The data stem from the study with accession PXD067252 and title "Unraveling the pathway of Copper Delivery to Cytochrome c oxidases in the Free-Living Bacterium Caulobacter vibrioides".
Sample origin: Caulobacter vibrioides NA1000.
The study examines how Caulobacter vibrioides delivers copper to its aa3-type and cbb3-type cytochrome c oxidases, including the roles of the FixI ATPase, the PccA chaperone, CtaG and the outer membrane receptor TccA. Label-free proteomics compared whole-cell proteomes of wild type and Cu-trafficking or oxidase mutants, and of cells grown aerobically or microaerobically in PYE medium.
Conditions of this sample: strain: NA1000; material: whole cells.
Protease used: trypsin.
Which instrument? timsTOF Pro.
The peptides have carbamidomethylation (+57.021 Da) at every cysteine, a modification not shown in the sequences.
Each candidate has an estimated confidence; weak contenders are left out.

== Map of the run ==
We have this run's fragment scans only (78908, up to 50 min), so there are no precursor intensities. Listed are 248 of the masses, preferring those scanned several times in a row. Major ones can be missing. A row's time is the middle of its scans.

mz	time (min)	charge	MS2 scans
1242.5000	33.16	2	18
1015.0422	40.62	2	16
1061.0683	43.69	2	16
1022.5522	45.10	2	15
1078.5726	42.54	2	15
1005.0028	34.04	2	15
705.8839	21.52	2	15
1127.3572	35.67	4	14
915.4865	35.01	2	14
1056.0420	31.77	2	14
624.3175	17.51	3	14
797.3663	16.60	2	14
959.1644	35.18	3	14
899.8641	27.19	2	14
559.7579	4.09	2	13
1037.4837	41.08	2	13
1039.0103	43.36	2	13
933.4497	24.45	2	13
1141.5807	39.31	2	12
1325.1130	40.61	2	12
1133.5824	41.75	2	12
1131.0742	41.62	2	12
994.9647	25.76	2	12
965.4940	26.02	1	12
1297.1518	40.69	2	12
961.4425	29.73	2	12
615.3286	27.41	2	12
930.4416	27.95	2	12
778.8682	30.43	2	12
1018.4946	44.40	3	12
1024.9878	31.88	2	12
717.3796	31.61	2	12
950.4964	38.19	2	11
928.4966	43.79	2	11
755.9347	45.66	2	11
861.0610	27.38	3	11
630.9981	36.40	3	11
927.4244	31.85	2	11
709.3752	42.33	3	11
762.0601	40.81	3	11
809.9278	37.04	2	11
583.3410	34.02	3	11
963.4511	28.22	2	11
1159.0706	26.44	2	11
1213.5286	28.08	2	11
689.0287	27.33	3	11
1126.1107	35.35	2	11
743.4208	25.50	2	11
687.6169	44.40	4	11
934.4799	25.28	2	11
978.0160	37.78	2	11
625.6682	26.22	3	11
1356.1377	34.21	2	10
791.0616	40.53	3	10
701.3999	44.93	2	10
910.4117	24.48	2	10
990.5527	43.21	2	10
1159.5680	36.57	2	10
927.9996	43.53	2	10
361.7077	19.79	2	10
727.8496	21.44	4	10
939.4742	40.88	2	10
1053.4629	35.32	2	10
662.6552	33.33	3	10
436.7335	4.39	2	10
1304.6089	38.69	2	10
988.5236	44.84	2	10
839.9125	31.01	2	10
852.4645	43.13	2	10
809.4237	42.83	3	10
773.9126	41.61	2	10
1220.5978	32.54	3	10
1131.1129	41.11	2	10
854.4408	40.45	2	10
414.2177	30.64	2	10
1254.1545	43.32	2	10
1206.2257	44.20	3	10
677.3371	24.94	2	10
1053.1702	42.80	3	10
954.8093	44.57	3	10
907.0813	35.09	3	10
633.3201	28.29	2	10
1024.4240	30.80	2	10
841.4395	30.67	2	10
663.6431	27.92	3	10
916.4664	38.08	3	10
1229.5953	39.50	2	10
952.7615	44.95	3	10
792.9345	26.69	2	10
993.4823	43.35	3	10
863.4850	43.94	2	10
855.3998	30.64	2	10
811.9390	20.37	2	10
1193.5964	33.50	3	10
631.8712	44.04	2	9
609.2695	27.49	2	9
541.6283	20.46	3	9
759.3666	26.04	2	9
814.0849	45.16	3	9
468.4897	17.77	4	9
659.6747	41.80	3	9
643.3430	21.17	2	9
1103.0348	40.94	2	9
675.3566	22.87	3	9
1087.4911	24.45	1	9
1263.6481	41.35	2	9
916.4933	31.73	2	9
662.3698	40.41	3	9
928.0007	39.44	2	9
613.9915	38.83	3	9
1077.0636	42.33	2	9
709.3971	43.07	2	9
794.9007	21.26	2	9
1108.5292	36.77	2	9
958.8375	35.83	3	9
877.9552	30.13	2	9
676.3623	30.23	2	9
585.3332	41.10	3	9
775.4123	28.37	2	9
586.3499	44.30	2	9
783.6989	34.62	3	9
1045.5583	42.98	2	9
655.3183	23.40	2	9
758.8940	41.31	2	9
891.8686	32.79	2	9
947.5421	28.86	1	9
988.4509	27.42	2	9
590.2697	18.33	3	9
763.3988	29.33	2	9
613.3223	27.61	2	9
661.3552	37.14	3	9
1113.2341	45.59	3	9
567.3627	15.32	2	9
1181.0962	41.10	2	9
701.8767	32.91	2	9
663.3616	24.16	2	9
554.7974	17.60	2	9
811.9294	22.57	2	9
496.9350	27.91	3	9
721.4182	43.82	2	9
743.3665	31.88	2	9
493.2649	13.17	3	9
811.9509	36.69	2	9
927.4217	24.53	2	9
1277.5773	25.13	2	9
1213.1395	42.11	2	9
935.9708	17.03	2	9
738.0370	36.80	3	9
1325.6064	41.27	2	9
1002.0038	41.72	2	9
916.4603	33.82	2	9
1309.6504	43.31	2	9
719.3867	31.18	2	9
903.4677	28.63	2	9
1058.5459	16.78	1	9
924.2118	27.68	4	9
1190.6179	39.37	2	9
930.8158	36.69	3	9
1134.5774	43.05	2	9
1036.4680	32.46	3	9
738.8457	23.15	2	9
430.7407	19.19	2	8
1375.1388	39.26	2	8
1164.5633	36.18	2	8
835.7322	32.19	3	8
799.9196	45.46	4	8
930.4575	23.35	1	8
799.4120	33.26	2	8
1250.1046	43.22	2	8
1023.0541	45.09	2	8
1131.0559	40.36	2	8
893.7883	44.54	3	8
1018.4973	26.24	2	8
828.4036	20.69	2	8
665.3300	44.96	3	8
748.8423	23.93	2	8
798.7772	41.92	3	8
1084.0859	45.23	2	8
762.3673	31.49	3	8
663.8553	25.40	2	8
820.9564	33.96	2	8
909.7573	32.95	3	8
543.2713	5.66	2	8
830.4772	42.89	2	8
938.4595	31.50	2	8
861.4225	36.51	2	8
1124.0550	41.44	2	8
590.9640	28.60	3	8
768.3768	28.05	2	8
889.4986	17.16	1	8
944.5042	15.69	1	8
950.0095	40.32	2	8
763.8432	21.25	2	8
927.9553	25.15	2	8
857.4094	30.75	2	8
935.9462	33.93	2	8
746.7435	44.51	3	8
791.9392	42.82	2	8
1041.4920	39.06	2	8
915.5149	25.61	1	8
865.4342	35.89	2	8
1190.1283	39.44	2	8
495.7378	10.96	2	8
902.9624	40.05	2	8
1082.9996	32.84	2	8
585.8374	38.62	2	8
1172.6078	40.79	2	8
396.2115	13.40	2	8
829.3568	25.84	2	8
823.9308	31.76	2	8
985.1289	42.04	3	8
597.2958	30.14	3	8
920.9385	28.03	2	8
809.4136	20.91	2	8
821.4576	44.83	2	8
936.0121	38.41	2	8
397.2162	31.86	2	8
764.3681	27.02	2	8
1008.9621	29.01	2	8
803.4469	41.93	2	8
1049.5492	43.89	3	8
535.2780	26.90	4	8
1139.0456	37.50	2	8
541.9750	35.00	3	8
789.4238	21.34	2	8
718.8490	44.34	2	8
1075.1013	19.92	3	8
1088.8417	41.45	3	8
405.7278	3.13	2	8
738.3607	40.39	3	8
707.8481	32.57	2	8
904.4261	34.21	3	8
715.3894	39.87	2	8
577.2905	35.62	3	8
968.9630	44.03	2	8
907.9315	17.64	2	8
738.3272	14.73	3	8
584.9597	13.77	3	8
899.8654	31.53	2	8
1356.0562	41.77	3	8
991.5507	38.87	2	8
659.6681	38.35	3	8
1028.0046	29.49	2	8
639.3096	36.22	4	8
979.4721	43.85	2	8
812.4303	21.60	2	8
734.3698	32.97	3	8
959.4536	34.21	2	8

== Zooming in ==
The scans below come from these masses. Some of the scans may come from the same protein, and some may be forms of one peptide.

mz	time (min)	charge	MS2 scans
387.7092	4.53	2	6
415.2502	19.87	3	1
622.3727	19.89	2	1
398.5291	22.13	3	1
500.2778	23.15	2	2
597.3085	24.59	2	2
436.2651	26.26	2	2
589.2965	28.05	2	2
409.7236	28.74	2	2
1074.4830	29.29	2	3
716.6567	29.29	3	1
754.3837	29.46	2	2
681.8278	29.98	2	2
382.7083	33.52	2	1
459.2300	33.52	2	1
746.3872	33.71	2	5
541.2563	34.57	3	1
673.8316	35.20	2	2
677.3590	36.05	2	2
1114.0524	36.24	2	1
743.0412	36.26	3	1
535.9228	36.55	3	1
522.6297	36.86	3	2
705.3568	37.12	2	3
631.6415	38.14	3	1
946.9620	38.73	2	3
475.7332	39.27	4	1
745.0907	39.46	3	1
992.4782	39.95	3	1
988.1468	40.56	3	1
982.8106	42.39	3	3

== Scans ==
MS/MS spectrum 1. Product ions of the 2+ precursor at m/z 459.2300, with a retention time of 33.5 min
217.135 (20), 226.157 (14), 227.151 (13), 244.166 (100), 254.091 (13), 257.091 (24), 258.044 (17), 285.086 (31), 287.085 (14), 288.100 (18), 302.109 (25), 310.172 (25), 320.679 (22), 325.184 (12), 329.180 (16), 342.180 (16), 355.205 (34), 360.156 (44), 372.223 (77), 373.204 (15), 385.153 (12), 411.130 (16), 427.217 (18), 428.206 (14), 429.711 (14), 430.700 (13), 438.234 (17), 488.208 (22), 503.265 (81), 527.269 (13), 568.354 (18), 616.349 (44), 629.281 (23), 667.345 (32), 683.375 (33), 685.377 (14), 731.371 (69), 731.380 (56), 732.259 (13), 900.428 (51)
Sequences that fit:
1. WDLMQPK: confident
Interpreted peaks:
217.135 20 ?
226.157 14 ?
227.151 13 ?
244.166 100 y2
254.091 13 ?
257.091 24 ?
258.044 17 ?
285.086 31 ?
287.085 14 ?
288.100 18 ?
302.109 25 b2
310.172 25 ?
320.679 22 ?
325.184 12 ?
329.180 16 ?
342.180 16 ?
355.205 34 ?
360.156 44 int DLM
372.223 77 y3
373.204 15 ?
385.153 12 ?
411.130 16 ?
427.217 18 ?
428.206 14 ?
429.711 14 ?
430.700 13 ?
438.234 17 ?
488.208 22 ?
503.265 81 y4
527.269 13 ?
568.354 18 ?
616.349 44 y5
629.281 23 ?
667.345 32 ?
683.375 33 ?
685.377 14 ?
731.371 69 y6
731.380 56 ?
732.259 13 ?
900.428 51 ?

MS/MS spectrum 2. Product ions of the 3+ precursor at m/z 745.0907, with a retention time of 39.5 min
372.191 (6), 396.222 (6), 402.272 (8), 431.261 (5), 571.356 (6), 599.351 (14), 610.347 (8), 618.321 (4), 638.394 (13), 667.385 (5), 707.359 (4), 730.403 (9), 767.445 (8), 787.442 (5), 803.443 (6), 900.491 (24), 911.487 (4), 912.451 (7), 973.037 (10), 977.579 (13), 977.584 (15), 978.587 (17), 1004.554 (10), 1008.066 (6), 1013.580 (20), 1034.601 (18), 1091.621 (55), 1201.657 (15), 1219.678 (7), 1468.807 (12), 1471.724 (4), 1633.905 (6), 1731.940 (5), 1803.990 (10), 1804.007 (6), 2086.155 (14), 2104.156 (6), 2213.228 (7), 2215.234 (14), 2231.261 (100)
Sequences that fit: unidentified
Some peaks fit a peptide that may have been co-isolated: KVNSAVFPGLQGGPLEHVIAAK (3+, m/z 744.75): y4 = 402.272 | b6 = 599.351 | y6 = 638.394 | y7 = 767.445 | b9 = 900.491 | y9 = 977.579 | b10 = 1013.580 | y10 = 1034.601 | y11 = 1091.621 | y12 = 1219.678 | y16 = 1633.905 | y18 = 1804.007 | b21 = 2086.155 | y21 = 2104.156

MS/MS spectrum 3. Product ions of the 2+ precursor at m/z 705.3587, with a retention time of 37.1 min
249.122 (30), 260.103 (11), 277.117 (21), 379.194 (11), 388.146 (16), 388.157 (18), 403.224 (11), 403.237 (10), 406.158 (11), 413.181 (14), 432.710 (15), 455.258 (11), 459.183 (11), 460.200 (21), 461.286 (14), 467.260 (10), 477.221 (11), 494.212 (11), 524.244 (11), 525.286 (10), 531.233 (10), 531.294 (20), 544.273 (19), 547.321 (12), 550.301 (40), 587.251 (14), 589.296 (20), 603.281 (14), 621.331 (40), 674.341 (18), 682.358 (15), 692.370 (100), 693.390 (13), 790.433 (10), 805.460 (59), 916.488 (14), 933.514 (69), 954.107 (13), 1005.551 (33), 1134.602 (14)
Sequences that fit:
1. EFEAQLAAFGQAK: confident
Interpreted peaks:
249.122 30 a2
260.103 11 ?
277.117 21 b2
379.194 11 ?
388.146 16 b3-H2O
388.157 18 ?
403.224 11 y4
403.237 10 y8 2+
406.158 11 b3
413.181 14 ?
432.710 15 ?
455.258 11 ?
459.183 11 b4-H2O
460.200 21 ?
461.286 14 ?
467.260 10 y9 2+
477.221 11 ?
494.212 11 ?
524.244 11 ?
525.286 10 ?
531.233 10 ?
531.294 20 ?
544.273 19 ?
547.321 12 ?
550.301 40 y5
587.251 14 b5-H2O
589.296 20 ?
603.281 14 ?
621.331 40 y6
674.341 18 ?
682.358 15 ?
692.370 100 y7
693.390 13 ?
790.433 10 ?
805.460 59 y8
916.488 14 y9-NH3
933.514 69 y9
954.107 13 ?
1005.551 33 ?
1134.602 14 ?

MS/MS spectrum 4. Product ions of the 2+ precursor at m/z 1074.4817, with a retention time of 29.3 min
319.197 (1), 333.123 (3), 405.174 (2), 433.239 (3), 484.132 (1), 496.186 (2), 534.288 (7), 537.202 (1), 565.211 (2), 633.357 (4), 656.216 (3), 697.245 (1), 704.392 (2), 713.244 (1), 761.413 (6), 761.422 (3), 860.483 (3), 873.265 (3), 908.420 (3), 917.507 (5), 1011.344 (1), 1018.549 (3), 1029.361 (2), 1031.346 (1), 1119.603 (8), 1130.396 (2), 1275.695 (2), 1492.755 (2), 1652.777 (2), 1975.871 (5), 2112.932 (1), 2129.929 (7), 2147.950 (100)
Sequences that fit:
1. TACYCGCGVTTGVGAVTNTAK: confident
Interpreted peaks:
319.197 1 y3
333.123 3 b3
405.174 2 ?
433.239 3 y4
484.132 1 int CYC
496.186 2 b4
534.288 7 y5
537.202 1 ?
565.211 2 ?
633.357 4 y6
656.216 3 b5
697.245 1 ?
704.392 2 y7
713.244 1 b6
761.413 6 y8
761.422 3 ?
860.483 3 y9
873.265 3 b7
908.420 3 y18 2+
917.507 5 y10
1011.344 1 b9-H2O
1018.549 3 y11
1029.361 2 b9
1031.346 1 ?
1119.603 8 y12
1130.396 2 b10
1275.695 2 y14
1492.755 2 y16
1652.777 2 y17
1975.871 5 y19
2112.932 1 ?
2129.929 7 ?
2147.950 100 p

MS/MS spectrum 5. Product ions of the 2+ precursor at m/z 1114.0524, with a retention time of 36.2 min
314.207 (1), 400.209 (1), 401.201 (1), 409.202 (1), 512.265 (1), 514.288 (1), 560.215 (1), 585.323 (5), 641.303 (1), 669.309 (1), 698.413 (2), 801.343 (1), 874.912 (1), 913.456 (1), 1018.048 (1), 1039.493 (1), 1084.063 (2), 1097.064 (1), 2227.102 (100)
Sequences that fit:
1. AETVLALPM[Oxidation]HPYLGAEDQQK: possible
Interpreted peaks:
314.207 1 ?
400.209 1 ?
401.201 1 b4
409.202 1 ?
512.265 1 ?
514.288 1 b5
560.215 1 ?
585.323 5 b6
641.303 1 ?
669.309 1 ?
698.413 2 b7
801.343 1 ?
874.912 1 ?
913.456 1 ?
1018.048 1 ?
1039.493 1 ?
1084.063 2 ?
1097.064 1 ?
2227.102 100 p

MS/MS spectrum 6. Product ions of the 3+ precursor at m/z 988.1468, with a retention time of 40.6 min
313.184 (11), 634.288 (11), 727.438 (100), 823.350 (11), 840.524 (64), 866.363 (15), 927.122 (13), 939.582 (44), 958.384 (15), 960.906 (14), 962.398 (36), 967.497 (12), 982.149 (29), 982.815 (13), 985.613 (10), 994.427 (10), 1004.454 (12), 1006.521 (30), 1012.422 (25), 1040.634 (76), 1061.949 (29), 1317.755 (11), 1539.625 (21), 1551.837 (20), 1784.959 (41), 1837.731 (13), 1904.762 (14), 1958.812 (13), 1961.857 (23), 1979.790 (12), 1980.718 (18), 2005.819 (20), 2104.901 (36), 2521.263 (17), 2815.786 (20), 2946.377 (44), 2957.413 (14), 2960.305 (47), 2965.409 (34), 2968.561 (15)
Sequences that fit:
1. GQPIYHYM[Oxidation]GCSTFSNYTVLPEIAVAK: possible
Interpreted peaks:
313.184 11 ?
634.288 11 ?
727.438 100 y7
823.350 11 b14 2+
840.524 64 y8
866.363 15 ?
927.122 13 ?
939.582 44 y9
958.384 15 ?
960.906 14 ?
962.398 36 ?
967.497 12 ?
982.149 29 p-H2O 3+
982.815 13 ?
985.613 10 ?
994.427 10 ?
1004.454 12 ?
1006.521 30 ?
1012.422 25 b17 2+
1040.634 76 y10
1061.949 29 b18 2+
1317.755 11 y12
1539.625 21 ?
1551.837 20 y14
1784.959 41 ?
1837.731 13 ?
1904.762 14 b16-H2O
1958.812 13 ?
1961.857 23 ?
1979.790 12 ?
1980.718 18 ?
2005.819 20 b17-H2O
2104.901 36 b18-H2O
2521.263 17 ?
2815.786 20 ?
2946.377 44 ?
2957.413 14 ?
2960.305 47 ?
2965.409 34 ?
2968.561 15 ?

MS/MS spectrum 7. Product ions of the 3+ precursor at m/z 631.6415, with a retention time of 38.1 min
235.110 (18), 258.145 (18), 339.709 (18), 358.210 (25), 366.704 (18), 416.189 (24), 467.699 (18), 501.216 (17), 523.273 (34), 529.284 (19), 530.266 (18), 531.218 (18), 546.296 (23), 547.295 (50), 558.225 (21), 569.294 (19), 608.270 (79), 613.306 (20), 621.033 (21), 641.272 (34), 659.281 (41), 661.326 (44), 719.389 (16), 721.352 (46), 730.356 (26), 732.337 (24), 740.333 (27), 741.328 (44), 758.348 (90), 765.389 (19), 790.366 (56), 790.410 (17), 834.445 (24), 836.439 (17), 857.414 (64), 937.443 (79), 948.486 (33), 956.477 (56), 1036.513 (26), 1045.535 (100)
Sequences that fit:
1. HEAYGTVVVFEDLSGNR: confident
Interpreted peaks:
235.110 18 ?
258.145 18 int GTV
339.709 18 ?
358.210 25 ?
366.704 18 ?
416.189 24 y4-NH3
467.699 18 ?
501.216 17 b4
523.273 34 ?
529.284 19 ?
530.266 18 ?
531.218 18 ?
546.296 23 y5
547.295 50 ?
558.225 21 b5
569.294 19 ?
608.270 79 ?
613.306 20 ?
621.033 21 ?
641.272 34 b6-H2O
659.281 41 b6
661.326 44 y6
719.389 16 ?
721.352 46 ?
730.356 26 a7
732.337 24 ?
740.333 27 b7-H2O
741.328 44 ?
758.348 90 b7
765.389 19 ?
790.366 56 y7
790.410 17 ?
834.445 24 ?
836.439 17 ?
857.414 64 b8
937.443 79 y8
948.486 33 ?
956.477 56 b9
1036.513 26 y9
1045.535 100 ?

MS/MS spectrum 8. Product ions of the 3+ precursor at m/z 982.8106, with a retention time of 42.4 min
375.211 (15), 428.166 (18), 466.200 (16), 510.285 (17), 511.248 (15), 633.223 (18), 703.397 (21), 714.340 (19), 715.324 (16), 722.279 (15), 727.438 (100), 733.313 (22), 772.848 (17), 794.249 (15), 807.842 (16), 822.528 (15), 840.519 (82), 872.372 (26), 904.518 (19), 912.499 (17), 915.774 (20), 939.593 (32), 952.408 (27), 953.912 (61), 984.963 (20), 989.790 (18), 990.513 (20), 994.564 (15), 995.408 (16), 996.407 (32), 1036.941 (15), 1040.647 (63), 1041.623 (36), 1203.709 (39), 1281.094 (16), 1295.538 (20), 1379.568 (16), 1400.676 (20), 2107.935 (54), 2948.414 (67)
Sequences that fit:
1. GQPIYHYMGCSTFSNYTVLPEIAVAK: possible
Interpreted peaks:
375.211 15 ?
428.166 18 ?
466.200 16 int SNYT
510.285 17 ?
511.248 15 ?
633.223 18 ?
703.397 21 ?
714.340 19 ?
715.324 16 ?
722.279 15 ?
727.438 100 y7
733.313 22 ?
772.848 17 ?
794.249 15 ?
807.842 16 ?
822.528 15 y8-H2O
840.519 82 y8
872.372 26 b15 2+
904.518 19 ?
912.499 17 ?
915.774 20 ?
939.593 32 y9
952.408 27 ?
953.912 61 b16 2+
984.963 20 ?
989.790 18 ?
990.513 20 ?
994.564 15 ?
995.408 16 b17-H2O 2+
996.407 32 ?
1036.941 15 ?
1040.647 63 y10
1041.623 36 ?
1203.709 39 y11
1281.094 16 ?
1295.538 20 ?
1379.568 16 ?
1400.676 20 b25 2+
2107.935 54 ?
2948.414 67 ?

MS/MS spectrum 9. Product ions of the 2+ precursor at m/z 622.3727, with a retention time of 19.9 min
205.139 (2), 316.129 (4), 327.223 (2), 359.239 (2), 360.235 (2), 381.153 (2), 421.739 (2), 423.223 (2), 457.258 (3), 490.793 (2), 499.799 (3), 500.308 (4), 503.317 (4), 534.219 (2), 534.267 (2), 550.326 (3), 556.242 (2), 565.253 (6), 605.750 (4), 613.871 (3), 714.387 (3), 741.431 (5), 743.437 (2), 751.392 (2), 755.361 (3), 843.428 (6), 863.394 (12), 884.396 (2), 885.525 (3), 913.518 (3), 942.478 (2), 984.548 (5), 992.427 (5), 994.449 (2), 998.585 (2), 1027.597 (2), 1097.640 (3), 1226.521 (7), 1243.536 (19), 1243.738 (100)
Sequences that fit:
1. IRDKIDTAIAK: probable
Interpreted peaks:
205.139 2 ?
316.129 4 ?
327.223 2 ?
359.239 2 ?
360.235 2 ?
381.153 2 ?
421.739 2 b7 2+
423.223 2 ?
457.258 3 b8 2+
490.793 2 ?
499.799 3 ?
500.308 4 ?
503.317 4 y5
534.219 2 ?
534.267 2 ?
550.326 3 ?
556.242 2 ?
565.253 6 ?
605.750 4 ?
613.871 3 ?
714.387 3 ?
741.431 5 b6
743.437 2 ?
751.392 2 ?
755.361 3 ?
843.428 6 ?
863.394 12 ?
884.396 2 ?
885.525 3 ?
913.518 3 b8
942.478 2 ?
984.548 5 ?
992.427 5 ?
994.449 2 ?
998.585 2 ?
1027.597 2 ?
1097.640 3 b10
1226.521 7 ?
1243.536 19 ?
1243.738 100 p

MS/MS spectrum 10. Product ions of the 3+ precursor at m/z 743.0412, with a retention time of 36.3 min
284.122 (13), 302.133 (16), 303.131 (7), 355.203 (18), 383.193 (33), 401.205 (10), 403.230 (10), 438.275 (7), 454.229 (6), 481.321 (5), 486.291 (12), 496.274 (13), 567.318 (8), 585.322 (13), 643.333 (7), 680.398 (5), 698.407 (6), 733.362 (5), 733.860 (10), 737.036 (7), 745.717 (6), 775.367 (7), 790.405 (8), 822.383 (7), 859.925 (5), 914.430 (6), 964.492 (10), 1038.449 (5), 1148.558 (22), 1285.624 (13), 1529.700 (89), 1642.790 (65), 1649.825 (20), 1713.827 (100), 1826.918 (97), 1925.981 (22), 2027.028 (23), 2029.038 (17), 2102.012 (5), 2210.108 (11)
Sequences that fit:
1. AETVLALPM[Oxidation]HPYLGAEDQQK: confident
Interpreted peaks:
284.122 13 b3-H2O
302.133 16 b3
303.131 7 ?
355.203 18 ?
383.193 33 b4-H2O
401.205 10 b4
403.230 10 y3
438.275 7 ?
454.229 6 ?
481.321 5 ?
486.291 12 ?
496.274 13 b5-H2O
567.318 8 b6-H2O
585.322 13 b6
643.333 7 ?
680.398 5 b7-H2O
698.407 6 b7
733.362 5 ?
733.860 10 ?
737.036 7 p-H2O 3+
745.717 6 ?
775.367 7 y7
790.405 8 ?
822.383 7 ?
859.925 5 ?
914.430 6 ?
964.492 10 ?
1038.449 5 ?
1148.558 22 y10
1285.624 13 y11
1529.700 89 y13
1642.790 65 y14
1649.825 20 y15-CH4SO
1713.827 100 y15
1826.918 97 y16
1925.981 22 y17
2027.028 23 y18
2029.038 17 ?
2102.012 5 ?
2210.108 11 ?

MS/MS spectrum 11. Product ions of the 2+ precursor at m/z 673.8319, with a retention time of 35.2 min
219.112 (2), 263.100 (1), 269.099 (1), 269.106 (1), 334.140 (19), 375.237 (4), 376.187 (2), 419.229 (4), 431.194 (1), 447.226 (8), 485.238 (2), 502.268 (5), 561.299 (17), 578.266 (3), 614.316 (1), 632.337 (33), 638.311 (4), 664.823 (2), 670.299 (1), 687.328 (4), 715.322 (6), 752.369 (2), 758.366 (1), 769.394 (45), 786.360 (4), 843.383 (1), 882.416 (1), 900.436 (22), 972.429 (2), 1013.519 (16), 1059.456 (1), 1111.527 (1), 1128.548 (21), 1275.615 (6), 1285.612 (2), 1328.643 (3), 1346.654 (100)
Sequences that fit:
1. AFDLMHAGESIR: confident
Interpreted peaks:
219.112 2 b2
263.100 1 ?
269.099 1 ?
269.106 1 int MH
334.140 19 b3
375.237 4 y3
376.187 2 int FDL
419.229 4 a4
431.194 1 ?
447.226 8 b4
485.238 2 ?
502.268 5 ?
561.299 17 y5
578.266 3 b5
614.316 1 ?
632.337 33 y6
638.311 4 y11 2+
664.823 2 p-H2O 2+
670.299 1 ?
687.328 4 a6
715.322 6 b6
752.369 2 y7-NH3
758.366 1 a7
769.394 45 y7
786.360 4 b7
843.383 1 b8
882.416 1 ?
900.436 22 y8
972.429 2 b9
1013.519 16 y9
1059.456 1 b10
1111.527 1 y10-NH3
1128.548 21 y10
1275.615 6 y11
1285.612 2 ?
1328.643 3 ?
1346.654 100 p

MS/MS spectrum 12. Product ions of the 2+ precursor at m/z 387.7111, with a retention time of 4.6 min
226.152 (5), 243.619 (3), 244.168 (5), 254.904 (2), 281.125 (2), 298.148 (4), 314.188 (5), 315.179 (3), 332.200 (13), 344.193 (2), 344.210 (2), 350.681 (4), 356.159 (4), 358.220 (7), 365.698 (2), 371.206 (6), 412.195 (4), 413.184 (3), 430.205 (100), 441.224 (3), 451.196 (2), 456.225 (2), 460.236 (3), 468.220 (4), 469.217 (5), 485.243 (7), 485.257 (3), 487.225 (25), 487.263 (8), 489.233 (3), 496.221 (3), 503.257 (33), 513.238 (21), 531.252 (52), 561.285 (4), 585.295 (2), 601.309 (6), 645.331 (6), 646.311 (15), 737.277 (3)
Sequences that fit:
1. GRTDTPK: confident
Interpreted peaks:
226.152 5 ?
243.619 3 ?
244.168 5 y2
254.904 2 ?
281.125 2 ?
298.148 4 b3-NH3
314.188 5 ?
315.179 3 b3
332.200 13 ?
344.193 2 ?
344.210 2 ?
350.681 4 y6-NH3 2+
356.159 4 ?
358.220 7 ?
365.698 2 ?
371.206 6 ?
412.195 4 b4-H2O
413.184 3 b4-NH3
430.205 100 b4
441.224 3 ?
451.196 2 ?
456.225 2 ?
460.236 3 y4
468.220 4 ?
469.217 5 ?
485.243 7 ?
485.257 3 ?
487.225 25 ?
487.263 8 ?
489.233 3 ?
496.221 3 ?
503.257 33 a5
513.238 21 b5-H2O
531.252 52 b5
561.285 4 y5
585.295 2 ?
601.309 6 ?
645.331 6 ?
646.311 15 ?
737.277 3 ?

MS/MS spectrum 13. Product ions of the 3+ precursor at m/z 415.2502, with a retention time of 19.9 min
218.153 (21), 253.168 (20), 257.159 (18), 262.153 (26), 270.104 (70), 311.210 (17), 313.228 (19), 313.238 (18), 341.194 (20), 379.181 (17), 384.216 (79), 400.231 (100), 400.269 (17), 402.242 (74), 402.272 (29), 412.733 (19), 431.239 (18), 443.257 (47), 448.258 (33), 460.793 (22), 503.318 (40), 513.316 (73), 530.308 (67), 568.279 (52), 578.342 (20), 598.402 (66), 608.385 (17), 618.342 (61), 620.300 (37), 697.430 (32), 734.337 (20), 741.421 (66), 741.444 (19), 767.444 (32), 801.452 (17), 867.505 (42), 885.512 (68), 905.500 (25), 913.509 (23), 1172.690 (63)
The same neutral mass as scan 9, in a different charge state and at about the same time. Recurring here: scan 9's b6, b8 and y5.
Sequences that fit:
1. IRDKIDTAIAK: confident
Interpreted peaks:
218.153 21 y2
253.168 20 b2-NH3
257.159 18 b4 2+
262.153 26 ?
270.104 70 ?
311.210 17 ?
313.228 19 ?
313.238 18 ?
341.194 20 ?
379.181 17 ?
384.216 79 ?
400.231 100 int RDK
400.269 17 ?
402.242 74 ?
402.272 29 y4
412.733 19 b7-H2O 2+
431.239 18 ?
443.257 47 ?
448.258 33 b8-H2O 2+
460.793 22 ?
503.318 40 y5
513.316 73 b4
530.308 67 ?
568.279 52 ?
578.342 20 ?
598.402 66 ?
608.385 17 b5-H2O
618.342 61 y6
620.300 37 ?
697.430 32 ?
734.337 20 ?
741.421 66 b6
741.444 19 ?
767.444 32 ?
801.452 17 ?
867.505 42 ?
885.512 68 a8
905.500 25 ?
913.509 23 b8
1172.690 63 ?

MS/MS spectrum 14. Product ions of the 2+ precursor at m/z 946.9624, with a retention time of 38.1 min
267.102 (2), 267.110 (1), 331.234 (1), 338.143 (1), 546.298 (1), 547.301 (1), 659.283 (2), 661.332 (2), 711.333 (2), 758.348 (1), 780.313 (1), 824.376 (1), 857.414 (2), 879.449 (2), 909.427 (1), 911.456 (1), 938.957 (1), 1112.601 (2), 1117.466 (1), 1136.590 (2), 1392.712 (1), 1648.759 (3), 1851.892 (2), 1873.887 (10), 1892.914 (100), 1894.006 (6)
The same neutral mass as scan 7, in a different charge state and at about the same time. Recurring here: scan 7's b6, b7, b8, y5 and y6.
Sequences that fit:
1. HEAYGTVVVFEDLSGNR: probable
Interpreted peaks:
267.102 2 ?
267.110 1 b2
331.234 1 ?
338.143 1 b3
546.298 1 y5
547.301 1 ?
659.283 2 b6
661.332 2 y6
711.333 2 ?
758.348 1 b7
780.313 1 ?
824.376 1 ?
857.414 2 b8
879.449 2 ?
909.427 1 ?
911.456 1 ?
938.957 1 ?
1112.601 2 ?
1117.466 1 ?
1136.590 2 ?
1392.712 1 y13
1648.759 3 ?
1851.892 2 ?
1873.887 10 ?
1892.914 100 p
1894.006 6 ?

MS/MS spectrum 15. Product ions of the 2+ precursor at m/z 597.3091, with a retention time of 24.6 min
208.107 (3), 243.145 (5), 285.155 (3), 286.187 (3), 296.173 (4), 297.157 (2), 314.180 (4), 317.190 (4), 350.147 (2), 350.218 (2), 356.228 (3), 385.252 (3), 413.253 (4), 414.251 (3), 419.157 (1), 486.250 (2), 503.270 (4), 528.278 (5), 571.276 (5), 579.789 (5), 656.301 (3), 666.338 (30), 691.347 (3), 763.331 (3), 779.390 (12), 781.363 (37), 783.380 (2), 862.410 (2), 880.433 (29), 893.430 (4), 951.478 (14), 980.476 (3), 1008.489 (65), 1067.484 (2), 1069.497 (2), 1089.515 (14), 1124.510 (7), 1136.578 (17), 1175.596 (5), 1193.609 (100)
Sequences that fit:
1. GKGAVDYWAAR: confident
Interpreted peaks:
208.107 3 ?
243.145 5 b3
285.155 3 ?
286.187 3 a4
296.173 4 b4-H2O
297.157 2 b4-NH3
314.180 4 b4
317.190 4 y3
350.147 2 int YW
350.218 2 ?
356.228 3 int KGAV
385.252 3 ?
413.253 4 b5
414.251 3 ?
419.157 1 ?
486.250 2 y4-NH3
503.270 4 y4
528.278 5 b6
571.276 5 ?
579.789 5 ?
656.301 3 ?
666.338 30 y5
691.347 3 b7
763.331 3 ?
779.390 12 ?
781.363 37 y6
783.380 2 ?
862.410 2 y7-H2O
880.433 29 y7
893.430 4 ?
951.478 14 y8
980.476 3 ?
1008.489 65 y9
1067.484 2 ?
1069.497 2 ?
1089.515 14 ?
1124.510 7 ?
1136.578 17 y10
1175.596 5 ?
1193.609 100 p

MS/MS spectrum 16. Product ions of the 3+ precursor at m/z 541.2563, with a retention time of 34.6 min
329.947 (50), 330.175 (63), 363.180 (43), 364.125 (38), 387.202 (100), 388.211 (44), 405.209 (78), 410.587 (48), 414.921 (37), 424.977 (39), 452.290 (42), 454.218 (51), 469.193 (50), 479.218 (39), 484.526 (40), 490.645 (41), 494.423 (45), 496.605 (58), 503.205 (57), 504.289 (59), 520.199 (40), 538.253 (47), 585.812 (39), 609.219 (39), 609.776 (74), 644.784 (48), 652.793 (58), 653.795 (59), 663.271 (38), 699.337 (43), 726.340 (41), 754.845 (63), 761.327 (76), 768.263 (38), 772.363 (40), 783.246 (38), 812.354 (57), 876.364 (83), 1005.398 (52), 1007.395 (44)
Sequences that fit:
1. LGFSLVEDTDM[Oxidation]GHGK: confident
Interpreted peaks:
329.947 50 ?
330.175 63 ?
363.180 43 ?
364.125 38 ?
387.202 100 b4-H2O
388.211 44 ?
405.209 78 b4
410.587 48 ?
414.921 37 ?
424.977 39 ?
452.290 42 ?
454.218 51 ?
469.193 50 ?
479.218 39 ?
484.526 40 ?
490.645 41 ?
494.423 45 ?
496.605 58 ?
503.205 57 y9 2+
504.289 59 ?
520.199 40 ?
538.253 47 ?
585.812 39 ?
609.219 39 ?
609.776 74 ?
644.784 48 ?
652.793 58 y12 2+
653.795 59 ?
663.271 38 ?
699.337 43 ?
726.340 41 y13 2+
754.845 63 y14 2+
761.327 76 y7
768.263 38 ?
772.363 40 ?
783.246 38 ?
812.354 57 y8-CH4SO
876.364 83 y8
1005.398 52 y9
1007.395 44 ?

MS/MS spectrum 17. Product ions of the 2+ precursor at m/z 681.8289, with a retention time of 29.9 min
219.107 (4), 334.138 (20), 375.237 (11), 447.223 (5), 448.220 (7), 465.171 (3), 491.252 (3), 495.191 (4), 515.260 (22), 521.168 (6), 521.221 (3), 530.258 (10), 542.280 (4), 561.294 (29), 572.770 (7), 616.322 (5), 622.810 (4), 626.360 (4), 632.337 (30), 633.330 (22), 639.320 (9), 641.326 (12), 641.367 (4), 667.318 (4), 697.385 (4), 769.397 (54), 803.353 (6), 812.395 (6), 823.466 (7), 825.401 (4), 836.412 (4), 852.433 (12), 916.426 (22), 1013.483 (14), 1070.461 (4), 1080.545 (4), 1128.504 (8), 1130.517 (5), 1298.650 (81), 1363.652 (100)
Against scan 11, the neutral mass is about 15.99 Da heavier. Shared peaks include scan 11's b3, b4, y3, y5, y6 and y7. Moved by the same mass: that scan's y8 to 916.426.
Sequences that fit:
1. AFDLM[Oxidation]HAGESIR: confident
Interpreted peaks:
219.107 4 ?
334.138 20 b3
375.237 11 y3
447.223 5 b4
448.220 7 ?
465.171 3 ?
491.252 3 ?
495.191 4 ?
515.260 22 y9 2+
521.168 6 ?
521.221 3 ?
530.258 10 b5-CH4SO
542.280 4 ?
561.294 29 y5
572.770 7 y10 2+
616.322 5 ?
622.810 4 ?
626.360 4 ?
632.337 30 y6
633.330 22 ?
639.320 9 ?
641.326 12 ?
641.367 4 ?
667.318 4 b6-CH4SO
697.385 4 ?
769.397 54 y7
803.353 6 ?
812.395 6 ?
823.466 7 ?
825.401 4 ?
836.412 4 ?
852.433 12 y8-CH4SO
916.426 22 y8
1013.483 14 ?
1070.461 4 ?
1080.545 4 y10-CH4SO
1128.504 8 ?
1130.517 5 ?
1298.650 81 ?
1363.652 100 ?

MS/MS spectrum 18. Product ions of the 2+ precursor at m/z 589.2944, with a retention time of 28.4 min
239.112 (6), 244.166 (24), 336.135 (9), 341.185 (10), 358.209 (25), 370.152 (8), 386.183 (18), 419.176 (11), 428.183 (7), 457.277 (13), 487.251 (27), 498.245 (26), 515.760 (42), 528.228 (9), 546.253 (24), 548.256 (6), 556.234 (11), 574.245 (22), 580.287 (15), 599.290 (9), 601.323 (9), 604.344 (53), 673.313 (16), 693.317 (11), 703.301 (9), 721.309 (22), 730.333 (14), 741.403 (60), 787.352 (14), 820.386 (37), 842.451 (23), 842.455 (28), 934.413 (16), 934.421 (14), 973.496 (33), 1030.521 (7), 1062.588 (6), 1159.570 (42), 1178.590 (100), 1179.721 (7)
Sequences that fit:
1. FGMTHFVNPK: confident
Interpreted peaks:
239.112 6 int TH
244.166 24 y2
336.135 9 b3
341.185 10 y3-NH3
358.209 25 y3
370.152 8 int MTH
386.183 18 int THF
419.176 11 b4-H2O
428.183 7 ?
457.277 13 y4
487.251 27 y8 2+
498.245 26 int HFVN
515.760 42 y9 2+
528.228 9 ?
546.253 24 a5
548.256 6 ?
556.234 11 b5-H2O
574.245 22 b5
580.287 15 p-H2O 2+
599.290 9 ?
601.323 9 ?
604.344 53 y5
673.313 16 ?
693.317 11 a6
703.301 9 b6-H2O
721.309 22 b6
730.333 14 ?
741.403 60 y6
787.352 14 ?
820.386 37 b7
842.451 23 y7
842.455 28 ?
934.413 16 ?
934.421 14 b8
973.496 33 y8
1030.521 7 y9
1062.588 6 ?
1159.570 42 ?
1178.590 100 ?
1179.721 7 ?

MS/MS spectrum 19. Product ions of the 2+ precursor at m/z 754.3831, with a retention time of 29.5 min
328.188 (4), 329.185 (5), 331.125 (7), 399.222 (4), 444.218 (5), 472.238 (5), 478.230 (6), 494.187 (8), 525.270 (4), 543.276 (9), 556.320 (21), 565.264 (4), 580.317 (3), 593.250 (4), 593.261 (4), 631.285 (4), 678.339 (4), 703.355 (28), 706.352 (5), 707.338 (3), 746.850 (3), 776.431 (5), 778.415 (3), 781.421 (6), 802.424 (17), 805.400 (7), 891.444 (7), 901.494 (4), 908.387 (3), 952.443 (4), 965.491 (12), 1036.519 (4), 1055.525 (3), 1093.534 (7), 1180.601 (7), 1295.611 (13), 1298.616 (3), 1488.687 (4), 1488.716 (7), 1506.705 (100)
Sequences that fit:
1. VLDSGAYVM[Oxidation]GPQVR: confident
Interpreted peaks:
328.188 4 b3
329.185 5 ?
331.125 7 int DSGA
399.222 4 ?
444.218 5 ?
472.238 5 b5
478.230 6 ?
494.187 8 ?
525.270 4 b6-H2O
543.276 9 b6
556.320 21 y5
565.264 4 ?
580.317 3 ?
593.250 4 ?
593.261 4 ?
631.285 4 ?
678.339 4 ?
703.355 28 y6
706.352 5 b7
707.338 3 ?
746.850 3 ?
776.431 5 ?
778.415 3 ?
781.421 6 ?
802.424 17 y7
805.400 7 b8
891.444 7 ?
901.494 4 y8-CH4SO
908.387 3 ?
952.443 4 b9
965.491 12 y8
1036.519 4 y9
1055.525 3 ?
1093.534 7 y10
1180.601 7 y11
1295.611 13 y12
1298.616 3 ?
1488.687 4 ?
1488.716 7 ?
1506.705 100 ?

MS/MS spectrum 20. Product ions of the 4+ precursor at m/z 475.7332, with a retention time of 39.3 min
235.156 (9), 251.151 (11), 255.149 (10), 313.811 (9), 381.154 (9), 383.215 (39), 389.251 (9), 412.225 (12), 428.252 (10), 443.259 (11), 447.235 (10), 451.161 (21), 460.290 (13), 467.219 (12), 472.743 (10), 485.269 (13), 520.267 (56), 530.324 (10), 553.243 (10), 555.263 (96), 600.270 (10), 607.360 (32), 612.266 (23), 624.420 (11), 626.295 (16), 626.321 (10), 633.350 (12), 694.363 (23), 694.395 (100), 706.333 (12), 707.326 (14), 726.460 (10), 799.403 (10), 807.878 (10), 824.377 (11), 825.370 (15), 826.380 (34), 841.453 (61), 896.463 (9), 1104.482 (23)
Sequences that fit:
1. VWLFLHTDDFAGDHAR: probable
Interpreted peaks:
235.156 9 ?
251.151 11 ?
255.149 10 ?
313.811 9 ?
381.154 9 int AGDH
383.215 39 y3
389.251 9 ?
412.225 12 ?
428.252 10 ?
443.259 11 ?
447.235 10 int WLF
451.161 21 ?
460.290 13 ?
467.219 12 ?
472.743 10 ?
485.269 13 ?
520.267 56 ?
530.324 10 ?
553.243 10 ?
555.263 96 y5
600.270 10 ?
607.360 32 ?
612.266 23 y11-H2O 2+
624.420 11 ?
626.295 16 y6
626.321 10 ?
633.350 12 ?
694.363 23 ?
694.395 100 ?
706.333 12 ?
707.326 14 ?
726.460 10 ?
799.403 10 ?
807.878 10 y14 2+
824.377 11 ?
825.370 15 ?
826.380 34 ?
841.453 61 ?
896.463 9 ?
1104.482 23 y10

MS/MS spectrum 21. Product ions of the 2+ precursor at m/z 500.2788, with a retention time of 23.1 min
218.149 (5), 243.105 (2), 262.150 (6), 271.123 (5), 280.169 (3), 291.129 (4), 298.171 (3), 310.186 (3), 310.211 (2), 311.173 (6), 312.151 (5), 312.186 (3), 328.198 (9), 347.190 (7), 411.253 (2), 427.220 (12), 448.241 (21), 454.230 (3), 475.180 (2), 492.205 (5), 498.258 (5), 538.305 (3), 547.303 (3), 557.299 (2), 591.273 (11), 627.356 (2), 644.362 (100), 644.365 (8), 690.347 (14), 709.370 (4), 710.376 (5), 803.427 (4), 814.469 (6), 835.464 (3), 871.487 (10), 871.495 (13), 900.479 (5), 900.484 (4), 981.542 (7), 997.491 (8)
Sequences that fit:
1. GAGGLPVTEAK: confident
Interpreted peaks:
218.149 5 y2
243.105 2 b4
262.150 6 ?
271.123 5 ?
280.169 3 ?
291.129 4 ?
298.171 3 ?
310.186 3 ?
310.211 2 int LPV
311.173 6 ?
312.151 5 ?
312.186 3 ?
328.198 9 ?
347.190 7 y3
411.253 2 ?
427.220 12 int PVTE
448.241 21 y4
454.230 3 ?
475.180 2 ?
492.205 5 ?
498.258 5 int PVTEA
538.305 3 ?
547.303 3 y5
557.299 2 ?
591.273 11 ?
627.356 2 ?
644.362 100 y6
644.365 8 ?
690.347 14 ?
709.370 4 ?
710.376 5 ?
803.427 4 ?
814.469 6 y8
835.464 3 ?
871.487 10 y9
871.495 13 ?
900.479 5 ?
900.484 4 ?
981.542 7 ?
997.491 8 ?

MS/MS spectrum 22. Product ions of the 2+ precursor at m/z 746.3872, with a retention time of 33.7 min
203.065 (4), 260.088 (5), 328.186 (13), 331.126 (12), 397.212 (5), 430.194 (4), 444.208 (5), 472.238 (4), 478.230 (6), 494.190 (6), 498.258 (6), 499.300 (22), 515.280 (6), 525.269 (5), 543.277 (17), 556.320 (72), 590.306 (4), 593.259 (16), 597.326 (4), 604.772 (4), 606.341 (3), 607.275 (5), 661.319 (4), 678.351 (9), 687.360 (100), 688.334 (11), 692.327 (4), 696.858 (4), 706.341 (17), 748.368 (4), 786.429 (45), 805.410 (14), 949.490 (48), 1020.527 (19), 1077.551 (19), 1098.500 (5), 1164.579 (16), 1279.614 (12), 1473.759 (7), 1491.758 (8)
Against scan 19, the neutral mass is about 15.99 Da lighter. Recurring here: that scan's b3, b5, b6, b7, b8 and y5. Shifted by that mass: scan 19's y6 to 687.360, y7 to 786.429, y8 to 949.490, y9 to 1020.527, y10 to 1077.551.
Sequences that fit:
1. VLDSGAYVMGPQVR: confident
Interpreted peaks:
203.065 4 int DS
260.088 5 int DSG
328.186 13 b3
331.126 12 int DSGA
397.212 5 b4-H2O
430.194 4 ?
444.208 5 ?
472.238 4 b5
478.230 6 ?
494.190 6 ?
498.258 6 ?
499.300 22 y4
515.280 6 a6
525.269 5 b6-H2O
543.277 17 b6
556.320 72 y5
590.306 4 ?
593.259 16 ?
597.326 4 ?
604.772 4 ?
606.341 3 ?
607.275 5 ?
661.319 4 ?
678.351 9 ?
687.360 100 y6
688.334 11 b7-H2O
692.327 4 ?
696.858 4 ?
706.341 17 b7
748.368 4 ?
786.429 45 y7
805.410 14 b8
949.490 48 y8
1020.527 19 y9
1077.551 19 y10
1098.500 5 ?
1164.579 16 y11
1279.614 12 y12
1473.759 7 ?
1491.758 8 p

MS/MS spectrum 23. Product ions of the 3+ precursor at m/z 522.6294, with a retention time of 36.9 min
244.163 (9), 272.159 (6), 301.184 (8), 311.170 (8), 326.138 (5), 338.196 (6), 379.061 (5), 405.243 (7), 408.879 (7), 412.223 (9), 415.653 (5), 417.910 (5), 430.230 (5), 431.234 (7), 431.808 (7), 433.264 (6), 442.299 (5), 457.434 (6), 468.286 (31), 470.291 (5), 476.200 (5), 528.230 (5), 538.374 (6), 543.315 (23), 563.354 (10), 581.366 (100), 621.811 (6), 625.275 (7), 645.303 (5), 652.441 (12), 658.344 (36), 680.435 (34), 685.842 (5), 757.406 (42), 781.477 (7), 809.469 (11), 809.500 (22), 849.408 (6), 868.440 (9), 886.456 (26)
Sequences that fit:
1. KPLEIVEVDLEGPK: confident
Interpreted peaks:
244.163 9 y2
272.159 6 y5 2+
301.184 8 y3
311.170 8 ?
326.138 5 ?
338.196 6 ?
379.061 5 ?
405.243 7 b7 2+
408.879 7 ?
412.223 9 y4-H2O
415.653 5 ?
417.910 5 ?
430.230 5 y4
431.234 7 ?
431.808 7 ?
433.264 6 ?
442.299 5 ?
457.434 6 ?
468.286 31 b4
470.291 5 ?
476.200 5 ?
528.230 5 ?
538.374 6 ?
543.315 23 y5
563.354 10 b5-H2O
581.366 100 b5
621.811 6 ?
625.275 7 ?
645.303 5 ?
652.441 12 a6
658.344 36 y6
680.435 34 b6
685.842 5 ?
757.406 42 y7
781.477 7 a7
809.469 11 b7
809.500 22 ?
849.408 6 ?
868.440 9 y8-H2O
886.456 26 y8

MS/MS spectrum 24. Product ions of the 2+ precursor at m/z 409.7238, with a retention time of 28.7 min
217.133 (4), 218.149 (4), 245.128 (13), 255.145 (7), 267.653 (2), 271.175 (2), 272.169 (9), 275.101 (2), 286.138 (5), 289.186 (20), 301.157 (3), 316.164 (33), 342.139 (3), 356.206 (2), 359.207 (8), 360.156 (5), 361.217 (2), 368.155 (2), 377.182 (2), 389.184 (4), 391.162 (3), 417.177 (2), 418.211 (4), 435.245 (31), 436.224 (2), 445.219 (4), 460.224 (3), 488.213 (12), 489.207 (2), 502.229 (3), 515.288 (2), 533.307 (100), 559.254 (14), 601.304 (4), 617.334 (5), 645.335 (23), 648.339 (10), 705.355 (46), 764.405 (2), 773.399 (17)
Sequences that fit:
1. LGDPFAAK: confident
Interpreted peaks:
217.133 4 int PF-CO
218.149 4 y2
245.128 13 int PF
255.145 7 ?
267.653 2 ?
271.175 2 y3-H2O
272.169 9 ?
275.101 2 ?
286.138 5 b3
289.186 20 y3
301.157 3 ?
316.164 33 int PFA
342.139 3 ?
356.206 2 ?
359.207 8 ?
360.156 5 int DPF
361.217 2 ?
368.155 2 ?
377.182 2 ?
389.184 4 ?
391.162 3 ?
417.177 2 int GDPF
418.211 4 ?
435.245 31 ?
436.224 2 ?
445.219 4 ?
460.224 3 ?
488.213 12 ?
489.207 2 ?
502.229 3 ?
515.288 2 ?
533.307 100 y5
559.254 14 ?
601.304 4 ?
617.334 5 ?
645.335 23 ?
648.339 10 y6
705.355 46 y7
764.405 2 ?
773.399 17 ?

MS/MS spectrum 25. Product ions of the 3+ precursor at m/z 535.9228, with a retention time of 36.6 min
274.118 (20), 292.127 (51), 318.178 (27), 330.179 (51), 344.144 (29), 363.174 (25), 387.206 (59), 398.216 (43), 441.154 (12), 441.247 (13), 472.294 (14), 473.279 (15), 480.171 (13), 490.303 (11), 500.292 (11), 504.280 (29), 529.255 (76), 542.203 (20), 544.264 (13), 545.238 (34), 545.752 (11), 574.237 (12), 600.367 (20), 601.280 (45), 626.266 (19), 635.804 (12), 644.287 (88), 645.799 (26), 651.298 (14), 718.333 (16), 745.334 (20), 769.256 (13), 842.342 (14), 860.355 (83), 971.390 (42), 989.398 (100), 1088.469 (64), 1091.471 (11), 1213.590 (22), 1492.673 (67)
Against scan 16, this peptide measures about 16.00 Da lighter. Moved by the same mass, divided by the ion's charge: scan 16's y7 to 745.334, y8 to 860.355, y9 to 989.398, y13 2+ to 718.333.
Sequences that fit:
1. LGFSLVEDTDMGHGK: confident
Interpreted peaks:
274.118 20 int GFS-H2O
292.127 51 int GFS
318.178 27 b3
330.179 51 ?
344.144 29 int VED
363.174 25 ?
387.206 59 b4-H2O
398.216 43 y4
441.154 12 int DMGH
441.247 13 ?
472.294 14 ?
473.279 15 ?
480.171 13 ?
490.303 11 ?
500.292 11 b5-H2O
504.280 29 ?
529.255 76 y5
542.203 20 ?
544.264 13 ?
545.238 34 ?
545.752 11 ?
574.237 12 ?
600.367 20 ?
601.280 45 y11 2+
626.266 19 y6-H2O
635.804 12 ?
644.287 88 y6
645.799 26 ?
651.298 14 ?
718.333 16 y13 2+
745.334 20 y7
769.256 13 ?
842.342 14 y8-H2O
860.355 83 y8
971.390 42 y9-H2O
989.398 100 y9
1088.469 64 y10
1091.471 11 ?
1213.590 22 ?
1492.673 67 y14

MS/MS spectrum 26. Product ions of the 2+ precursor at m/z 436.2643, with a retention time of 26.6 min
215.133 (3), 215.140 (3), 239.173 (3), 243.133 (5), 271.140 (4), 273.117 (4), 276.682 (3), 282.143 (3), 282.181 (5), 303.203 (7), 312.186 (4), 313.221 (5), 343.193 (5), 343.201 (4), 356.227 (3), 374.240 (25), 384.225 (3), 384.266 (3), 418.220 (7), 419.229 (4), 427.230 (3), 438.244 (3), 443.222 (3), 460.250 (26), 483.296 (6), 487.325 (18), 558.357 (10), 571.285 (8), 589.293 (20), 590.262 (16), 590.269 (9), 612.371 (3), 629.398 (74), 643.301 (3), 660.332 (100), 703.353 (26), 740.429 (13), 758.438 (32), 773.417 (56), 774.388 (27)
Sequences that fit:
1. LEAAIAGVK: confident
Interpreted peaks:
215.133 3 ?
215.140 3 a2
239.173 3 ?
243.133 5 b2
271.140 4 ?
273.117 4 ?
276.682 3 ?
282.143 3 ?
282.181 5 ?
303.203 7 y3
312.186 4 ?
313.221 5 ?
343.193 5 ?
343.201 4 ?
356.227 3 y4-H2O
374.240 25 y4
384.225 3 ?
384.266 3 ?
418.220 7 ?
419.229 4 ?
427.230 3 ?
438.244 3 ?
443.222 3 ?
460.250 26 ?
483.296 6 ?
487.325 18 y5
558.357 10 y6
571.285 8 ?
589.293 20 ?
590.262 16 ?
590.269 9 ?
612.371 3 y7-NH3
629.398 74 y7
643.301 3 ?
660.332 100 ?
703.353 26 ?
740.429 13 y8-H2O
758.438 32 y8
773.417 56 ?
774.388 27 ?

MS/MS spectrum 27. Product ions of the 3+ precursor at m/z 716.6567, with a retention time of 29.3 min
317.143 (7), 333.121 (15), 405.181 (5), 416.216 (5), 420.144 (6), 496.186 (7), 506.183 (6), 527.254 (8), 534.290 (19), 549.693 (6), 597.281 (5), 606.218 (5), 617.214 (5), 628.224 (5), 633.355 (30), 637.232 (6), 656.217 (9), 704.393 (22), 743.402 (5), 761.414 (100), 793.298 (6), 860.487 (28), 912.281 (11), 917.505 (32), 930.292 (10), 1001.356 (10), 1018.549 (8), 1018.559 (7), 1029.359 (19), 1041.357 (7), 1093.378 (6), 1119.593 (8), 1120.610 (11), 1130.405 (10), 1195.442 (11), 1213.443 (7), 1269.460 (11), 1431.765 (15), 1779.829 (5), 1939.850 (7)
Same neutral mass as scan 4, at another charge and at about the same time. The peaks in common include that scan's y5, y6, y7, y8, y9, y10, y11 and y12.
Sequences that fit:
1. TACYCGCGVTTGVGAVTNTAK: confident
Interpreted peaks:
317.143 7 int TNT
333.121 15 b3
405.181 5 ?
416.216 5 y4-NH3
420.144 6 ?
496.186 7 b4
506.183 6 ?
527.254 8 ?
534.290 19 y5
549.693 6 ?
597.281 5 ?
606.218 5 ?
617.214 5 ?
628.224 5 a5
633.355 30 y6
637.232 6 ?
656.217 9 b5
704.393 22 y7
743.402 5 y8-H2O
761.414 100 y8
793.298 6 ?
860.487 28 y9
912.281 11 b8-H2O
917.505 32 y10
930.292 10 b8
1001.356 10 ?
1018.549 8 y11
1018.559 7 ?
1029.359 19 b9
1041.357 7 ?
1093.378 6 ?
1119.593 8 y12
1120.610 11 ?
1130.405 10 b10
1195.442 11 ?
1213.443 7 b11-H2O
1269.460 11 ?
1431.765 15 ?
1779.829 5 ?
1939.850 7 ?

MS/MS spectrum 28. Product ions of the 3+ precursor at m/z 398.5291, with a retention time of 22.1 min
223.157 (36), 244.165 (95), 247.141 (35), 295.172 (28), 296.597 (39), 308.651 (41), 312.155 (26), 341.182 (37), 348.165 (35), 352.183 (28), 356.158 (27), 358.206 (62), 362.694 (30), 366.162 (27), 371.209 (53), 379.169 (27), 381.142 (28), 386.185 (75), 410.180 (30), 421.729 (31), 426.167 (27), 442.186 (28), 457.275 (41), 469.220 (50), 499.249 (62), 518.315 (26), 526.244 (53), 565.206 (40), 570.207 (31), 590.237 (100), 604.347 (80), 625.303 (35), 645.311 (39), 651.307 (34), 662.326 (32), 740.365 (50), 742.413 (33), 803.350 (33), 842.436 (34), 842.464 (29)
Against scan 18, the neutral mass is about 15.99 Da heavier. The peaks in common include that scan's y2, y3, y4, y5 and y7. Moved by the same mass: scan 18's b5 to 590.237.
Sequences that fit:
1. FGM[Oxidation]THFVNPK: confident
Interpreted peaks:
223.157 36 ?
244.165 95 y2
247.141 35 ?
295.172 28 ?
296.597 39 ?
308.651 41 ?
312.155 26 ?
341.182 37 y3-NH3
348.165 35 ?
352.183 28 ?
356.158 27 ?
358.206 62 y3
362.694 30 y6-NH3 2+
366.162 27 ?
371.209 53 y6 2+
379.169 27 ?
381.142 28 ?
386.185 75 int THF
410.180 30 ?
421.729 31 y7 2+
426.167 27 ?
442.186 28 ?
457.275 41 y4
469.220 50 ?
499.249 62 ?
518.315 26 ?
526.244 53 ?
565.206 40 ?
570.207 31 ?
590.237 100 b5
604.347 80 y5
625.303 35 ?
645.311 39 ?
651.307 34 ?
662.326 32 ?
740.365 50 ?
742.413 33 ?
803.350 33 ?
842.436 34 ?
842.464 29 y7

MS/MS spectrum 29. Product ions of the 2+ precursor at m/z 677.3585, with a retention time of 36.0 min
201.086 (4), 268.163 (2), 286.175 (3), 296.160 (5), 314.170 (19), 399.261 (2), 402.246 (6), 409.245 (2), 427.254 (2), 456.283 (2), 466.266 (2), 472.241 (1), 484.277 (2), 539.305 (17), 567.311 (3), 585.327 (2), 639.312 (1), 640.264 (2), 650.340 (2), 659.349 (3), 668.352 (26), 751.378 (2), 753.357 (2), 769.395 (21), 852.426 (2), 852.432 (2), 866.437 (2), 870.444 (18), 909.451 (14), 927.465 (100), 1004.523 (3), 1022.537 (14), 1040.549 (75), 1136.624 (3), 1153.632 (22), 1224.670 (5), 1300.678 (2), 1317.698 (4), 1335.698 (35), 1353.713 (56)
Sequences that fit: not identified

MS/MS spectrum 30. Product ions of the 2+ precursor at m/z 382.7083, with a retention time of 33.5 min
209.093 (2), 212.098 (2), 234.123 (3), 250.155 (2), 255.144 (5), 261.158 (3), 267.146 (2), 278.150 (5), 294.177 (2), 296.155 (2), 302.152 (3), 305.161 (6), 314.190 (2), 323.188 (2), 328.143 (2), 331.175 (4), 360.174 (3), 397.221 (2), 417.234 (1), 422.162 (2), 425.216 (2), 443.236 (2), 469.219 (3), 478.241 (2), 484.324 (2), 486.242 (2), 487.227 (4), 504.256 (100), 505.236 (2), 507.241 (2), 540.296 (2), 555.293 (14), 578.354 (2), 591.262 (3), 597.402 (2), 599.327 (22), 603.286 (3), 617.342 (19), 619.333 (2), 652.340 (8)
Sequences that fit:
1. LE[Dehydrated]AAHNK: unlikely
Interpreted peaks:
209.093 2 ?
212.098 2 ?
234.123 3 ?
250.155 2 ?
255.144 5 ?
261.158 3 y2
267.146 2 ?
278.150 5 b3-H2O
294.177 2 ?
296.155 2 b3
302.152 3 ?
305.161 6 ?
314.190 2 ?
323.188 2 ?
328.143 2 ?
331.175 4 ?
360.174 3 ?
397.221 2 ?
417.234 1 ?
422.162 2 ?
425.216 2 ?
443.236 2 ?
469.219 3 ?
478.241 2 ?
484.324 2 ?
486.242 2 b5-H2O
487.227 4 ?
504.256 100 b5
505.236 2 ?
507.241 2 ?
540.296 2 y5
555.293 14 ?
578.354 2 ?
591.262 3 ?
597.402 2 ?
599.327 22 ?
603.286 3 ?
617.342 19 ?
619.333 2 ?
652.340 8 ?

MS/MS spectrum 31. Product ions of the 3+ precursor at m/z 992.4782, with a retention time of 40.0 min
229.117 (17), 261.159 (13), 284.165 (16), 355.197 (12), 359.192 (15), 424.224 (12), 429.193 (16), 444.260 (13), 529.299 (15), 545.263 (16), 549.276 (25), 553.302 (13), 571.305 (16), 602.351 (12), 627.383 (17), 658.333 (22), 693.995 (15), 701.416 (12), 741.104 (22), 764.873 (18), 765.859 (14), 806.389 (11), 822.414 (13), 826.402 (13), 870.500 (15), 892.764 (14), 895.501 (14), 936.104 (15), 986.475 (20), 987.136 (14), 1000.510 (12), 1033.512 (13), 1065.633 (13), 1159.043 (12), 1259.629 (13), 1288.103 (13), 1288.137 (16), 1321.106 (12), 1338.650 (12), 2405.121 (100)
Sequences that fit: unidentified

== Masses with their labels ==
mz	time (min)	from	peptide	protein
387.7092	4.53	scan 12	GRTDTPK	S-(hydroxymethyl)glutathione dehydrogenase (A0A0H3CCJ0)
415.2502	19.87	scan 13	IRDKIDTAIAK	3-amino-5-hydroxybenzoic acid synthase family (A0A0H3CCY7)
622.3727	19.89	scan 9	IRDKIDTAIAK	3-amino-5-hydroxybenzoic acid synthase family (A0A0H3CCY7)
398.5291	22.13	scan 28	FGM[Oxidation]THFVNPK	S-(hydroxymethyl)glutathione dehydrogenase (A0A0H3CCJ0)
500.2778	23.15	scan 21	GAGGLPVTEAK	3-amino-5-hydroxybenzoic acid synthase family (A0A0H3CCY7)
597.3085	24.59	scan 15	GKGAVDYWAAR	rplP
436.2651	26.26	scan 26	LEAAIAGVK	3-amino-5-hydroxybenzoic acid synthase family (A0A0H3CCY7)
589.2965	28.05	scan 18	FGMTHFVNPK	S-(hydroxymethyl)glutathione dehydrogenase (A0A0H3CCJ0)
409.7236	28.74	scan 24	LGDPFAAK	Thiol:disulfide interchange protein tlpA (A0A0H3CED5)
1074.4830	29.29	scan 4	TACYCGCGVTTGVGAVTNTAK	S-(hydroxymethyl)glutathione dehydrogenase (A0A0H3CCJ0)
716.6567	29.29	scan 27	TACYCGCGVTTGVGAVTNTAK	S-(hydroxymethyl)glutathione dehydrogenase (A0A0H3CCJ0)
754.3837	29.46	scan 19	VLDSGAYVM[Oxidation]GPQVR	3-amino-5-hydroxybenzoic acid synthase family (A0A0H3CCY7)
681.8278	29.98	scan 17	AFDLM[Oxidation]HAGESIR	S-(hydroxymethyl)glutathione dehydrogenase (A0A0H3CCJ0)
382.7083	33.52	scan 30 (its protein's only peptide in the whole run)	LE[Dehydrated]AAHNK (only a guess)	Bacteriophage tail tape measure N-terminal domain-containing protein (A0A290N0A2), if the peptide is right (rests on one peptide)
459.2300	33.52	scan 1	WDLMQPK	Glyoxalase family protein (A0A0H3C868)
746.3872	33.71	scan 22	VLDSGAYVMGPQVR	3-amino-5-hydroxybenzoic acid synthase family (A0A0H3CCY7)
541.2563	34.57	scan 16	LGFSLVEDTDM[Oxidation]GHGK	Glyoxalase family protein (A0A0H3C868)
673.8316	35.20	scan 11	AFDLMHAGESIR	S-(hydroxymethyl)glutathione dehydrogenase (A0A0H3CCJ0)
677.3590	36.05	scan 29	no label	-
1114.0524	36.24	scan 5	AETVLALPM[Oxidation]HPYLGAEDQQK (uncertain)	3-amino-5-hydroxybenzoic acid synthase family (A0A0H3CCY7), if the peptide is right
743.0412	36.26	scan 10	AETVLALPM[Oxidation]HPYLGAEDQQK	3-amino-5-hydroxybenzoic acid synthase family (A0A0H3CCY7)
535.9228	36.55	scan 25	LGFSLVEDTDMGHGK	Glyoxalase family protein (A0A0H3C868)
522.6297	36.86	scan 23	KPLEIVEVDLEGPK	S-(hydroxymethyl)glutathione dehydrogenase (A0A0H3CCJ0)
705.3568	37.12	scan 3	EFEAQLAAFGQAK	3-amino-5-hydroxybenzoic acid synthase family (A0A0H3CCY7)
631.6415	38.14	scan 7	HEAYGTVVVFEDLSGNR	Glyoxalase family protein (A0A0H3C868)
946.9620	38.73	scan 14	HEAYGTVVVFEDLSGNR	Glyoxalase family protein (A0A0H3C868)
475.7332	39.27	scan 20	VWLFLHTDDFAGDHAR	Glyoxalase family protein (A0A0H3C868)
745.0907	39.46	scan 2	no label	-
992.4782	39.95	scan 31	no label	-
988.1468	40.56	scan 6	GQPIYHYM[Oxidation]GCSTFSNYTVLPEIAVAK (uncertain)	S-(hydroxymethyl)glutathione dehydrogenase (A0A0H3CCJ0), if the peptide is right
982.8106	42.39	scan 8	GQPIYHYMGCSTFSNYTVLPEIAVAK (uncertain)	S-(hydroxymethyl)glutathione dehydrogenase (A0A0H3CCJ0), if the peptide is right

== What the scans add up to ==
- Scans 1, 7, 14, 16, 20 and 25: 4 peptides of Glyoxalase family protein (CCNA_02101, A0A0H3C868). These scans cover residues 26-40, 75-90 and 104-127 of its 128 residues.
- Scans 3, 9, 10, 13, 19, 21, 22 and 26: 6 peptides of 3-amino-5-hydroxybenzoic acid synthase family (CCNA_03726, A0A0H3CCY7). These scans cover residues 15-52, 117-125 and 346-376 of its 386 residues. Scan 5 may belong here too.
- Scans 4, 11, 12, 17, 18, 23, 27 and 28: 5 peptides of S-(hydroxymethyl)glutathione dehydrogenase (CCNA_02601, A0A0H3CCJ0). These scans cover residues 13-26, 163-183, 230-239, 319-325 and 353-364 of its 369 residues. Scans 6 and 8 may belong here too.